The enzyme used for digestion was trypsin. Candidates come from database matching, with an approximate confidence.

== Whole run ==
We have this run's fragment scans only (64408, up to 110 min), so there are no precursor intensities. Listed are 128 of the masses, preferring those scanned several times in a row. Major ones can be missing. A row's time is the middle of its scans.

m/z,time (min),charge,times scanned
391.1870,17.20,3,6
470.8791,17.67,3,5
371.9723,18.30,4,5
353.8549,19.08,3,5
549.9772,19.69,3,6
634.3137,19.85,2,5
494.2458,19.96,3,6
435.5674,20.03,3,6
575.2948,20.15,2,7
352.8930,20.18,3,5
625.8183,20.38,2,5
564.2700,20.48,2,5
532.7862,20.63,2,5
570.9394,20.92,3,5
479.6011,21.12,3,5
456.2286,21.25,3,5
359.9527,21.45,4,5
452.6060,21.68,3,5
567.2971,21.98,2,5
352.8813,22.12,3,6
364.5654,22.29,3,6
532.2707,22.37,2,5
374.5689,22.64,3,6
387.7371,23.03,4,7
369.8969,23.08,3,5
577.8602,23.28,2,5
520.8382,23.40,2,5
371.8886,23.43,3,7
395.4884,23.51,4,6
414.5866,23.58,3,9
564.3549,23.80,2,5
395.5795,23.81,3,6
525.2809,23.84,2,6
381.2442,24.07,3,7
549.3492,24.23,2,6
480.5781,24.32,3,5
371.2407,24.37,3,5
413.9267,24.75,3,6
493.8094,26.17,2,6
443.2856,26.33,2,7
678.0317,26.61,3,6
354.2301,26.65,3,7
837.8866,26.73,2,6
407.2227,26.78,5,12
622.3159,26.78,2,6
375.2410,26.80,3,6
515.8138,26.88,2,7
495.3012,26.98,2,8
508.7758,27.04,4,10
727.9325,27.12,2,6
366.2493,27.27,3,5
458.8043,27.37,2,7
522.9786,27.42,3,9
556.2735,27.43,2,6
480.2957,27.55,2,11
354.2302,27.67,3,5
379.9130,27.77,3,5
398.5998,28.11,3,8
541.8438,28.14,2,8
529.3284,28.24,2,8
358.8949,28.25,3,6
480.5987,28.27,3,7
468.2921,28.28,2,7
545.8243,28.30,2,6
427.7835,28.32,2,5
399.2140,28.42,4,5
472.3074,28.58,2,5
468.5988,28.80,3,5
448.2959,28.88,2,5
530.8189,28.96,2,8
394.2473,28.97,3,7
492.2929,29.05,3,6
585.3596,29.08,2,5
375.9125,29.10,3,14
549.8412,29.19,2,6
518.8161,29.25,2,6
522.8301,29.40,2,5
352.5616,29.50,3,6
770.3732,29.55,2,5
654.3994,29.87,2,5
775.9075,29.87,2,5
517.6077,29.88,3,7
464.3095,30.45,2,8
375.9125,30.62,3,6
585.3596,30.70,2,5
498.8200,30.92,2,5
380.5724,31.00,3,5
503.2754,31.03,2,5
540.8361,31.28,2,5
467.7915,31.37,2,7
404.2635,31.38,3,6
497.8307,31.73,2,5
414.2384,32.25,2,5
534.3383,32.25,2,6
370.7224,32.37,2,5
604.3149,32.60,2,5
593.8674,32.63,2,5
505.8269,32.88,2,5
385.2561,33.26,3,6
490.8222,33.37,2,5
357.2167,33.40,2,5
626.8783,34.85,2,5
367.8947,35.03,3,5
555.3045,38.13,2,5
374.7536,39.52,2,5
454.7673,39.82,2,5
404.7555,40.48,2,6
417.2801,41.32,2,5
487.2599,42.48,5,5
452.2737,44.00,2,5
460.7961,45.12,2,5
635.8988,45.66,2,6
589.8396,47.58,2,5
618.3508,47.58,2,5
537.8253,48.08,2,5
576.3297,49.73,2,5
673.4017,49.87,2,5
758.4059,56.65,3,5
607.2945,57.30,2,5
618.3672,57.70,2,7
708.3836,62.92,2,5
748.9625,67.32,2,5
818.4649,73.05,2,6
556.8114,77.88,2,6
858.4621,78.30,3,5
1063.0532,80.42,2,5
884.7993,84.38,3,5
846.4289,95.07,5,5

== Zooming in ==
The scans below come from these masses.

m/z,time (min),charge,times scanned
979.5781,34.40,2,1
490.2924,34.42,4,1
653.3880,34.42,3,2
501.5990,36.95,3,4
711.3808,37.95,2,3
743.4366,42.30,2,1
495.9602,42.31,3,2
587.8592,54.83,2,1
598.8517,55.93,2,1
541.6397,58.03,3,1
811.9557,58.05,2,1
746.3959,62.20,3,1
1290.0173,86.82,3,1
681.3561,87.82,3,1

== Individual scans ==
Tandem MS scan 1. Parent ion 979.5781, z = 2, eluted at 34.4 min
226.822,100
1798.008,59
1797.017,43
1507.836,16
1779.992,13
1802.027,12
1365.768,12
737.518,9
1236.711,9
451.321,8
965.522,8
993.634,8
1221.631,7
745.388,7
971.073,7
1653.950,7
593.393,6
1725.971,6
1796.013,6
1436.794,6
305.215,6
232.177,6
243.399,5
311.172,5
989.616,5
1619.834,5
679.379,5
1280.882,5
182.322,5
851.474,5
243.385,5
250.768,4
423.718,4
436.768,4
Identified fragments: 451.321 = y1, 593.393 = y3, 851.474 = y5, 965.522 = y6, 1221.631 = y8, 737.518 = b1, 993.634 = b3, 1236.711 = b5, 1365.768 = b6, 1436.794 = b7, 1507.836 = b8, 971.073 = p-NH3^2, 305.215 = tag ion
Putative peptide: [+304.2071]-K[+304.2071]QQNEEAAK[+304.2071] 99%

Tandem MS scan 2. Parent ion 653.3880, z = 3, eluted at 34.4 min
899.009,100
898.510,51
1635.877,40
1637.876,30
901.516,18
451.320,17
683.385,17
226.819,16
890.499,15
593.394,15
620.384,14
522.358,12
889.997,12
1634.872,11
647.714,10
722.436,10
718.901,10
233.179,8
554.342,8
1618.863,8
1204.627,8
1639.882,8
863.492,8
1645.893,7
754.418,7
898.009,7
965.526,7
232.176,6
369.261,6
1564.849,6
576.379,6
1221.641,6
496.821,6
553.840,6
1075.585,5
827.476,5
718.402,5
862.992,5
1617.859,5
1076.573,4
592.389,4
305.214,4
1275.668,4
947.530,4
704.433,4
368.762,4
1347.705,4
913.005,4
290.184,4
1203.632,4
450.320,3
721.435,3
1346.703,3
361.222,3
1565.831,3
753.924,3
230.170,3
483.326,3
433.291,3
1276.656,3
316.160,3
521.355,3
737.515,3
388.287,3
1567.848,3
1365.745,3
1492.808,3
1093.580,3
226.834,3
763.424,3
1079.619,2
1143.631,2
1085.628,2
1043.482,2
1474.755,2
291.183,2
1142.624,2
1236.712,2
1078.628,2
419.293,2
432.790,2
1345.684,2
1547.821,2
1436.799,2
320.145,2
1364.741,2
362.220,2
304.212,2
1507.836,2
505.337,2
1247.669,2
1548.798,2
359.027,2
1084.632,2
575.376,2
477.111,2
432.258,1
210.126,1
Same neutral mass as scan 1, at another charge and at about the same time. Shared peaks include scan 1's b1, b5, b7, b8, y1, y3, y6 and y8.
Identified fragments: 451.320 = y1, 522.358 = y2, 593.394 = y3, 722.436 = y4, 965.526 = y6, 1093.580 = y7, 1221.641 = y8, 737.515 = b1, 369.261 = b1^2, 433.291 = b2^2, 554.342 = b4^2, 1236.712 = b5, 683.385 = b6^2, 1436.799 = b7, 718.901 = b7^2, 1507.836 = b8, 754.418 = b8^2, 1203.632 = y8-H2O, 647.714 = p-NH3^3, 305.214 = tag ion
Putative peptide: [+304.2071]-K[+304.2071]QQNEEAAK[+304.2071] 99%

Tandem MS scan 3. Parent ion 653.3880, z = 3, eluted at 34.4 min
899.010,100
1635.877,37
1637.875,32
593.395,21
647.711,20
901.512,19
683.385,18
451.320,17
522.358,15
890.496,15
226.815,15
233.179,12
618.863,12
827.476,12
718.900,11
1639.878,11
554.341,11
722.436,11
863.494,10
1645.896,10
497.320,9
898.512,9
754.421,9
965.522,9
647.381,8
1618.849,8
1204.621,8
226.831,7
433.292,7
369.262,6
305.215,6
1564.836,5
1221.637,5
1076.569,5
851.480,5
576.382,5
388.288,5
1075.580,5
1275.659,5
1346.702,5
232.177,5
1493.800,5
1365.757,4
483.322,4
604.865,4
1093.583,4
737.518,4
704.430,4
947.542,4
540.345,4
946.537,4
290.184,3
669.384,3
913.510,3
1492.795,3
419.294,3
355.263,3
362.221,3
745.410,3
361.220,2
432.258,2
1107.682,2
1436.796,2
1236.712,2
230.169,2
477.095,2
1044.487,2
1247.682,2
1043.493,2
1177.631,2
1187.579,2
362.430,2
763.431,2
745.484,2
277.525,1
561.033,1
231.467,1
Same precursor as scan 2 and at about the same time. Recurring here: that scan's b8^2, y1, y2, y3, y4, y6, y7 and y8.
Identified fragments: 451.320 = y1, 522.358 = y2, 593.395 = y3, 722.436 = y4, 851.480 = y5, 965.522 = y6, 1093.583 = y7, 1221.637 = y8, 737.518 = b1, 369.262 = b1^2, 433.292 = b2^2, 497.320 = b3^2, 1107.682 = b4, 554.341 = b4^2, 1236.712 = b5, 618.863 = b5^2, 1365.757 = b6, 683.385 = b6^2, 1436.796 = b7, 718.900 = b7^2, 754.421 = b8^2, 704.430 = y4-H2O, 1075.580 = y7-H2O, 1204.621 = y8-NH3, 745.410 = b8-H2O^2, 647.381 = p-H2O^3, 647.711 = p-NH3^3, 305.215 = tag ion
Putative peptide: [+304.2071]-K[+304.2071]QQNEEAAK[+304.2071] 99%

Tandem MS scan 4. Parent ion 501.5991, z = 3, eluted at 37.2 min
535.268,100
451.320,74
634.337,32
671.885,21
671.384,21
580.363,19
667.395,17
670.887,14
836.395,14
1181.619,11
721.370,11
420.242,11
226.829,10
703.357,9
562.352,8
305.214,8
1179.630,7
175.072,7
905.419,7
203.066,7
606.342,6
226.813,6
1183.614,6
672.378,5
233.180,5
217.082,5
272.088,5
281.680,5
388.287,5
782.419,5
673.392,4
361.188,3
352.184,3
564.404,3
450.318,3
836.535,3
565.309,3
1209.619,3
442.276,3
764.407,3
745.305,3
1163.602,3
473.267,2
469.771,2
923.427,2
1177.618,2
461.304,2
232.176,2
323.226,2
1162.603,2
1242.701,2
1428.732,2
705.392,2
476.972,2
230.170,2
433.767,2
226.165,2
Identified fragments: 451.320 = y1, 226.165 = y1^2, 580.363 = y2, 667.395 = y3, 782.419 = y4, 420.242 = b1, 535.268 = b2, 634.337 = b3, 721.370 = b4, 836.395 = b5, 923.427 = b6, 562.352 = y2-H2O, 281.680 = y2-H2O^2, 764.407 = y4-H2O, 703.357 = b4-H2O, 905.419 = b6-H2O, 606.342 = a3, 175.072 = internal-SD-CO, 203.066 = internal-SD, 217.082 = internal-SE, 305.214 = tag ion
Putative peptide: [+304.2071]-N[+0.9840]DVSDSEK[+304.2071] 99%

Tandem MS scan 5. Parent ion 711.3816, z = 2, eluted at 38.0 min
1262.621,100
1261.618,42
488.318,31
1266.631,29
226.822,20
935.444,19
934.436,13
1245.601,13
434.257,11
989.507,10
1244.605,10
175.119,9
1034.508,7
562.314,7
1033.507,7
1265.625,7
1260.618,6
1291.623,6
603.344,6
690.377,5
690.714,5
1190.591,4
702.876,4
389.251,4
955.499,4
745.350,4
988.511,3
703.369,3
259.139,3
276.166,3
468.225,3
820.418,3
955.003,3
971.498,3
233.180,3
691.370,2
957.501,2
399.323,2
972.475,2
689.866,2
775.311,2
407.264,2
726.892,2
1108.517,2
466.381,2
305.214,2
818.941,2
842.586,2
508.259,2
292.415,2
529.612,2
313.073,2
Identified fragments: 175.119 = y1, 276.166 = y2, 389.251 = y3, 488.318 = y4, 603.344 = y5, 988.511 = y8, 434.257 = b1, 562.314 = b2, 690.377 = b3, 934.436 = b5, 1033.507 = b6, 259.139 = y2-NH3, 305.214 = tag ion, 1034.508 = b6 13C
Putative peptide: [+304.2071]-EQQQ[+0.9840]DVITR 95%

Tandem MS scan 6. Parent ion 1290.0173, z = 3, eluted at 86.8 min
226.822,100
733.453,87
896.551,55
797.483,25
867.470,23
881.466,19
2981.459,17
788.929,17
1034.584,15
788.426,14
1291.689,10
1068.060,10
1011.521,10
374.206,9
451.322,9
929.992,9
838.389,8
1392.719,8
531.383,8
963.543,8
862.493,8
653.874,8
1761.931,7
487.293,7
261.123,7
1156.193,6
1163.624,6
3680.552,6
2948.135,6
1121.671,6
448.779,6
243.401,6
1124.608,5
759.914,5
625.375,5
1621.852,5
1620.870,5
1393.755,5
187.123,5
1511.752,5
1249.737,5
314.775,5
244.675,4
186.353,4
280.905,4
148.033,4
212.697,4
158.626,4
Identified fragments: 451.322 = y1, 733.453 = y4, 862.493 = y5, 963.543 = y6, 1034.584 = y7, 1163.624 = y8, 1291.689 = y10, 1392.719 = y11, 1620.870 = y13, 867.470 = y14^2, 531.383 = b2, 797.483 = b4, 896.551 = b5, 448.779 = b5^2, 1121.671 = b7, 1249.737 = b8, 625.375 = b8^2, 653.874 = b9^2, 759.914 = b11^2, 788.426 = b12^2, 1761.931 = b13, 881.466 = b13^2, 929.992 = b14^2, 1011.521 = b15^2, 1068.060 = b16^2, 1124.608 = b17^2, 261.123 = internal-PY, 374.206 = internal-PYL, 487.293 = internal-PYLL, 788.929 = b12^2 13C
Putative peptide: [+304.2071]-LIHEVPQQGPDGWPYLLVETGAEATEPANK[+304.2071] 99%

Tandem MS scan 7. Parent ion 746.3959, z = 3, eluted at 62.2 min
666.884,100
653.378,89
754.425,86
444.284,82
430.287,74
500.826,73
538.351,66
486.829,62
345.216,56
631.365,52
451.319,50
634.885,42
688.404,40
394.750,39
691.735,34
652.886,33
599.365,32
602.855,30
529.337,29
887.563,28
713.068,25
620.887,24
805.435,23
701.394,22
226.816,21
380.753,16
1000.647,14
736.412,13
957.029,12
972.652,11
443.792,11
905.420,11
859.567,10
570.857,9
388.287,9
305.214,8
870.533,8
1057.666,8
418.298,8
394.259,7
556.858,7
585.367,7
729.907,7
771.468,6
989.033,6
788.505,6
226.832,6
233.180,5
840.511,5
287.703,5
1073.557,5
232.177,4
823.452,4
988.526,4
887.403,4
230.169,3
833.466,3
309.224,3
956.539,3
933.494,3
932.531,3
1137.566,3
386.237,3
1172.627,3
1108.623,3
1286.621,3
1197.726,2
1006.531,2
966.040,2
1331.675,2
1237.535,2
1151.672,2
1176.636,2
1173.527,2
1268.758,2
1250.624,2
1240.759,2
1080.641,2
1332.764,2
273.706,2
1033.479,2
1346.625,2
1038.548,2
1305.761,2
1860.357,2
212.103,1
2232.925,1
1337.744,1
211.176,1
Identified fragments: 451.319 = y1, 538.351 = y2, 653.378 = y3, 754.425 = y4, 905.420 = y5, 1033.479 = y7, 1237.535 = y9, 418.298 = b1, 287.703 = b2^2, 345.216 = b3^2, 394.750 = b4^2, 887.563 = b5, 444.284 = b5^2, 1000.647 = b6, 500.826 = b6^2, 1057.666 = b7, 529.337 = b7^2, 602.855 = b8^2, 631.365 = b9^2, 1332.764 = b10, 666.884 = b10^2, 736.412 = y4-H2O, 887.403 = y5-H2O, 1286.621 = y10-CH4SO, 771.468 = b4-NH3, 386.237 = b4-NH3^2, 870.533 = b5-NH3, 1197.726 = b9-CH4SO, 1268.758 = b10-CH4SO, 859.567 = a5, 972.652 = a6, 305.214 = tag ion
Putative peptide: [+304.2071]-LRDVVIGM[+15.9949]GAC[+47.9847]TDSK[+304.2071] 90%

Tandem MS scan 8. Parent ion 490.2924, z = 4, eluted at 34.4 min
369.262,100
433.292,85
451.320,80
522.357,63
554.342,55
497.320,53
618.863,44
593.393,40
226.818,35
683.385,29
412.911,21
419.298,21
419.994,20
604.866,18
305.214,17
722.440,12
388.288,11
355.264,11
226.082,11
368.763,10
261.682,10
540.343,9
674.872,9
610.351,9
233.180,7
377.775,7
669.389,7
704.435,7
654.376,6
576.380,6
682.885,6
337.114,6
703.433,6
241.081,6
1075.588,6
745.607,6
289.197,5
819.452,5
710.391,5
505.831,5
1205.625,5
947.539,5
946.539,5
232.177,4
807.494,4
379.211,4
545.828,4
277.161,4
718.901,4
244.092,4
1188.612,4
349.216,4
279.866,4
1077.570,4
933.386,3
Same neutral mass as scan 2, at another charge and at about the same time. Shared peaks include scan 2's b2^2, b4^2, b6^2, b7^2, y1, y2, y3 and y4.
Identified fragments: 451.320 = y1, 522.357 = y2, 261.682 = y2^2, 593.393 = y3, 722.440 = y4, 369.262 = b1^2, 433.292 = b2^2, 497.320 = b3^2, 554.342 = b4^2, 618.863 = b5^2, 683.385 = b6^2, 718.901 = b7^2, 545.828 = b4-NH3^2, 610.351 = b5-NH3^2, 674.872 = b6-NH3^2, 710.391 = b7-NH3^2, 226.082 = internal-NE-H2O, 244.092 = internal-NE, 305.214 = tag ion
Putative peptide: [+304.2071]-K[+304.2071]QQNEEAAK[+304.2071] 99%

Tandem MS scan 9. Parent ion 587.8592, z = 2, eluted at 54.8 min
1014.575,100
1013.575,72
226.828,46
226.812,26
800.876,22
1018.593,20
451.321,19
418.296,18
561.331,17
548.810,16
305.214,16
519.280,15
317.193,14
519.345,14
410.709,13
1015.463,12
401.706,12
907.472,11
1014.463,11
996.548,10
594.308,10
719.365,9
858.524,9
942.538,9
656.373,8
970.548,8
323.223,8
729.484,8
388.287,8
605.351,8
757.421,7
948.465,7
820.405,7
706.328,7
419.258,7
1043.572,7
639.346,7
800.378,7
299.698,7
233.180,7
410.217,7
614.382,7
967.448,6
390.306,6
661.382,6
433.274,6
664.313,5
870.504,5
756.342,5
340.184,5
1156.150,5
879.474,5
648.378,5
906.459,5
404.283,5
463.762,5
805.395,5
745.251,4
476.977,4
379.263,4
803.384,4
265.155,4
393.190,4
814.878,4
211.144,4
Identified fragments: 317.193 = y3, 656.373 = y6, 757.421 = y7, 418.296 = b1, 519.345 = b2, 729.484 = b4, 858.524 = b5, 639.346 = y6-NH3, 390.306 = a1, 305.214 = tag ion
Putative peptide: [+304.2071]-LTPIEAAR 90%

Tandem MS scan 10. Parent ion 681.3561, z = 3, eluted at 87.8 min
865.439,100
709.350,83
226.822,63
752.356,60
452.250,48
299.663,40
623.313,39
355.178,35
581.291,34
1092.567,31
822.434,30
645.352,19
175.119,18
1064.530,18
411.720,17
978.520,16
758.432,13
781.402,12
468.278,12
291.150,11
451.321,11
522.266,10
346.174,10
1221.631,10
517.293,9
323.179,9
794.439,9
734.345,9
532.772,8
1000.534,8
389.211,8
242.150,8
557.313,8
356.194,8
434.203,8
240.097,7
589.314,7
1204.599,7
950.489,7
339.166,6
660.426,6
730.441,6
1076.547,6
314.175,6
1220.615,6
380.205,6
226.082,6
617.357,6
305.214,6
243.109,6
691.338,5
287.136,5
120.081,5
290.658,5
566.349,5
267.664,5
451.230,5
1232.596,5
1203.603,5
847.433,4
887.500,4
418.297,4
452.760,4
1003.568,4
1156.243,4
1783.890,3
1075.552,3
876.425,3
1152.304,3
Identified fragments: 175.119 = y1, 451.230 = y3, 522.266 = y4, 623.313 = y5, 752.356 = y6, 865.439 = y7, 978.520 = y8, 1092.567 = y9, 1220.615 = y10, 452.250 = b1, 581.291 = b2, 709.350 = b3, 822.434 = b4, 950.489 = b5, 1064.530 = b6, 287.136 = y2-NH3, 434.203 = y3-NH3, 734.345 = y6-H2O, 847.433 = y7-H2O, 1203.603 = y10-NH3, 517.293 = b2-CH4SO, 645.352 = b3-CH4SO, 691.338 = b3-H2O, 758.432 = b4-CH4SO, 1000.534 = b6-CH4SO, 794.439 = a4, 242.150 = internal-QL, 243.109 = internal-QN, 356.194 = internal-LQN, 120.081 = imm(F), 305.214 = tag ion
Putative peptide: [+304.2071]-M[+15.9949]Q[+0.9840]QLQNIIETAFER 98%

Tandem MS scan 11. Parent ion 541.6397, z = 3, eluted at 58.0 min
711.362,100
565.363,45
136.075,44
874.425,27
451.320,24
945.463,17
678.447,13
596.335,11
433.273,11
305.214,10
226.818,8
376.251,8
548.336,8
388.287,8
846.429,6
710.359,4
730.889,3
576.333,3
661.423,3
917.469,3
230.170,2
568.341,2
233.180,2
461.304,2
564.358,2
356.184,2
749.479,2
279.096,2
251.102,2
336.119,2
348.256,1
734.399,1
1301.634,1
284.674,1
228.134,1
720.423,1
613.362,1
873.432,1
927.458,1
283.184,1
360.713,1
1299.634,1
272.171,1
Identified fragments: 451.320 = y1, 565.363 = y2, 283.184 = y2^2, 678.447 = y3, 749.479 = y4, 376.251 = b1, 433.273 = b2, 596.335 = b3, 711.362 = b4, 874.425 = b5, 945.463 = b6, 548.336 = y2-NH3, 661.423 = y3-NH3, 927.458 = b6-H2O, 348.256 = a1, 568.341 = a3, 846.429 = a5, 917.469 = a6, 228.134 = internal-LN, 251.102 = internal-YD-CO, 279.096 = internal-YD, 336.119 = internal-GYD, 136.075 = imm(Y), 305.214 = tag ion
Putative peptide: [+304.2071]-AGYDYALNK[+304.2071] 99%

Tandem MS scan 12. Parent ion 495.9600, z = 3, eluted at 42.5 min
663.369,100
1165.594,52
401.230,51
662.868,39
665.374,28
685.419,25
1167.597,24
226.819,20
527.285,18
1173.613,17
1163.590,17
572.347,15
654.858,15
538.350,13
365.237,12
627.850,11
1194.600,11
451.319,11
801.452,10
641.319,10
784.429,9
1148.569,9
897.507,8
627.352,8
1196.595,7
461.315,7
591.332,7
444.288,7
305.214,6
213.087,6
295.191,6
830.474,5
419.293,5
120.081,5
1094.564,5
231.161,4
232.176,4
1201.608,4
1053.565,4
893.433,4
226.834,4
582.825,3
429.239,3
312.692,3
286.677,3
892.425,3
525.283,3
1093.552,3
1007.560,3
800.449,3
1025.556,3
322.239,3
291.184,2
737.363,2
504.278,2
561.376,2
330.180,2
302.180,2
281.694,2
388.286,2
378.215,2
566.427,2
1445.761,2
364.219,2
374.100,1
Identified fragments: 451.319 = y1, 538.350 = y2, 685.419 = y3, 800.449 = y4, 897.507 = y5, 1025.556 = y6, 461.315 = b1, 231.161 = b1^2, 295.191 = b2^2, 801.452 = b4, 401.230 = b4^2, 504.278 = y6-H2O^2, 572.347 = b2-NH3, 286.677 = b2-NH3^2, 784.429 = b4-NH3, 561.376 = a2, 120.081 = imm(F), 305.214 = tag ion
Putative peptide: [+304.2071]-RQPDFSK[+304.2071] 99%

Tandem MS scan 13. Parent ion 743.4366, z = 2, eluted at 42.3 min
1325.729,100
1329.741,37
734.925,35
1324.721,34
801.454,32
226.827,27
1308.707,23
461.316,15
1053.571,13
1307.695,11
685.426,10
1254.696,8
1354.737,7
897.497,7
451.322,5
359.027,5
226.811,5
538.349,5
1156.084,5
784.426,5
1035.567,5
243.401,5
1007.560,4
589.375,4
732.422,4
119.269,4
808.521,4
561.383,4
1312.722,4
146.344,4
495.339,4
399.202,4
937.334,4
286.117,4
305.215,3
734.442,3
The same neutral mass as scan 12, in a different charge state and at about the same time. Shared peaks include scan 12's b1, b4, y1, y2, y3 and y5.
Identified fragments: 451.322 = y1, 538.349 = y2, 685.426 = y3, 897.497 = y5, 461.316 = b1, 589.375 = b2, 801.454 = b4, 1035.567 = b6, 1007.560 = y6-H2O, 784.426 = b4-NH3, 561.383 = a2, 734.442 = p-H2O^2, 734.925 = p-NH3^2, 305.215 = tag ion
Putative peptide: [+304.2071]-RQPDFSK[+304.2071] 99%

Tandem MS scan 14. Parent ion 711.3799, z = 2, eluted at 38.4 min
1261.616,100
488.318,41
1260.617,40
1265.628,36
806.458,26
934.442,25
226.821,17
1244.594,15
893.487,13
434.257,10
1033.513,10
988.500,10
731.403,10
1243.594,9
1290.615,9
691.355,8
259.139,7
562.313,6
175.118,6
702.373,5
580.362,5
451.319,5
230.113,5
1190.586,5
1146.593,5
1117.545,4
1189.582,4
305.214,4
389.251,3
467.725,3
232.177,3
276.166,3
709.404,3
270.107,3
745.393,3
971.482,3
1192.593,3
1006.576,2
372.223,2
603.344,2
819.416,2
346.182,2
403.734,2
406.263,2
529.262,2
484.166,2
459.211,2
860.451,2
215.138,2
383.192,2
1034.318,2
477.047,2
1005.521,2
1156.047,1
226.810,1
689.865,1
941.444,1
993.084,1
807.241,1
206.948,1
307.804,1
Same precursor as scan 5 and at about the same time. A modification may sit on another residue here, which would move the fragments between the two sites. Recurring here: scan 5's b5, b6, y1, y2, y3, y4, y5 and y8.
Identified fragments: 175.118 = y1, 276.166 = y2, 389.251 = y3, 488.318 = y4, 603.344 = y5, 731.403 = y6, 860.451 = y7, 988.500 = y8, 434.257 = b1, 562.313 = b2, 691.355 = b3, 819.416 = b4, 934.442 = b5, 1033.513 = b6, 1146.593 = b7, 259.139 = y2-NH3, 372.223 = y3-NH3, 971.482 = y8-NH3, 406.263 = a1, 1005.521 = a6, 702.373 = p-H2O^2, 305.214 = tag ion
Putative peptide: [+304.2071]-EQQ[+0.9840]QDVITR 99%

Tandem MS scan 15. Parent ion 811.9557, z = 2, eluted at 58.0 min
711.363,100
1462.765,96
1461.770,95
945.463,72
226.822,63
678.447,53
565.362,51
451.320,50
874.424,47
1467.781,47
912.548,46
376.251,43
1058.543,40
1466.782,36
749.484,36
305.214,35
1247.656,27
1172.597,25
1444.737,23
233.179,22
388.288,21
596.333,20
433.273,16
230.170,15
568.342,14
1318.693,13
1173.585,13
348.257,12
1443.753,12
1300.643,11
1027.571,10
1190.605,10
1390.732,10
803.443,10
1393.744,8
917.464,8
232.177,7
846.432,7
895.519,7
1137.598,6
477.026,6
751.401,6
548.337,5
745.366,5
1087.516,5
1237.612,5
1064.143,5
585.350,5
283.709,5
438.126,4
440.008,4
Same neutral mass as scan 11, in a different charge state and at about the same time. Shared peaks include that scan's b3, b4, b5, b6, y1, y2, y3 and y4.
Identified fragments: 451.320 = y1, 565.362 = y2, 678.447 = y3, 749.484 = y4, 912.548 = y5, 1027.571 = y6, 1247.656 = y8, 376.251 = b1, 433.273 = b2, 596.333 = b3, 711.363 = b4, 874.424 = b5, 945.463 = b6, 1058.543 = b7, 1172.597 = b8, 548.337 = y2-NH3, 895.519 = y5-NH3, 348.257 = a1, 568.342 = a3, 846.432 = a5, 917.464 = a6, 803.443 = p-NH3^2, 305.214 = tag ion
Putative peptide: [+304.2071]-AGYDYALNK[+304.2071] 99%

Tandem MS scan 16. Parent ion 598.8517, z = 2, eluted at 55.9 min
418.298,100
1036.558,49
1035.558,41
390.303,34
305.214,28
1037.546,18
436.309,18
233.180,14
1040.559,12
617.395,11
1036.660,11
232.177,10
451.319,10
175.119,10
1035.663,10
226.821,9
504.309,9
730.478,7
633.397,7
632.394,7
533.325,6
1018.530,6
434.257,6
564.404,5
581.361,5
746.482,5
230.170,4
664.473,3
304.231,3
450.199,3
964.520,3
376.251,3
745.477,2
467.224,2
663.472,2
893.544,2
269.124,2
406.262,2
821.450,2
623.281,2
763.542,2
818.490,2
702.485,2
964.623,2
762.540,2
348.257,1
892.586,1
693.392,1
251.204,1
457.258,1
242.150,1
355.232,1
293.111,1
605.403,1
Identified fragments: 175.119 = y1, 467.224 = y3, 693.392 = y5, 821.450 = y6, 376.251 = b1, 504.309 = b2, 617.395 = b3, 730.478 = b4, 893.544 = b5, 450.199 = y3-NH3, 348.257 = a1, 702.485 = a4, 305.214 = tag ion
Putative peptide: [+304.2071]-AQLLYER 90%

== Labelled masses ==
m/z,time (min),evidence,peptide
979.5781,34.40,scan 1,[+304.2071]-K[+304.2071]QQNEEAAK[+304.2071]
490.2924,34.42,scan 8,[+304.2071]-K[+304.2071]QQNEEAAK[+304.2071]
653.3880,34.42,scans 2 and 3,[+304.2071]-K[+304.2071]QQNEEAAK[+304.2071]
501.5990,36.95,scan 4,[+304.2071]-N[+0.9840]DVSDSEK[+304.2071]
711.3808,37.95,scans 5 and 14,[+304.2071]-EQQ[+0.9840]QDVITR
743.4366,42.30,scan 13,[+304.2071]-RQPDFSK[+304.2071]
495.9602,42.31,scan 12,[+304.2071]-RQPDFSK[+304.2071]
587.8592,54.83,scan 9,[+304.2071]-LTPIEAAR
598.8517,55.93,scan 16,[+304.2071]-AQLLYER
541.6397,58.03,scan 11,[+304.2071]-AGYDYALNK[+304.2071]
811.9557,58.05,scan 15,[+304.2071]-AGYDYALNK[+304.2071]
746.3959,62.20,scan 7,[+304.2071]-LRDVVIGM[+15.9949]GAC[+47.9847]TDSK[+304.2071]
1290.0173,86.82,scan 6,[+304.2071]-LIHEVPQQGPDGWPYLLVETGAEATEPANK[+304.2071]
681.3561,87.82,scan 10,[+304.2071]-M[+15.9949]Q[+0.9840]QLQNIIETAFER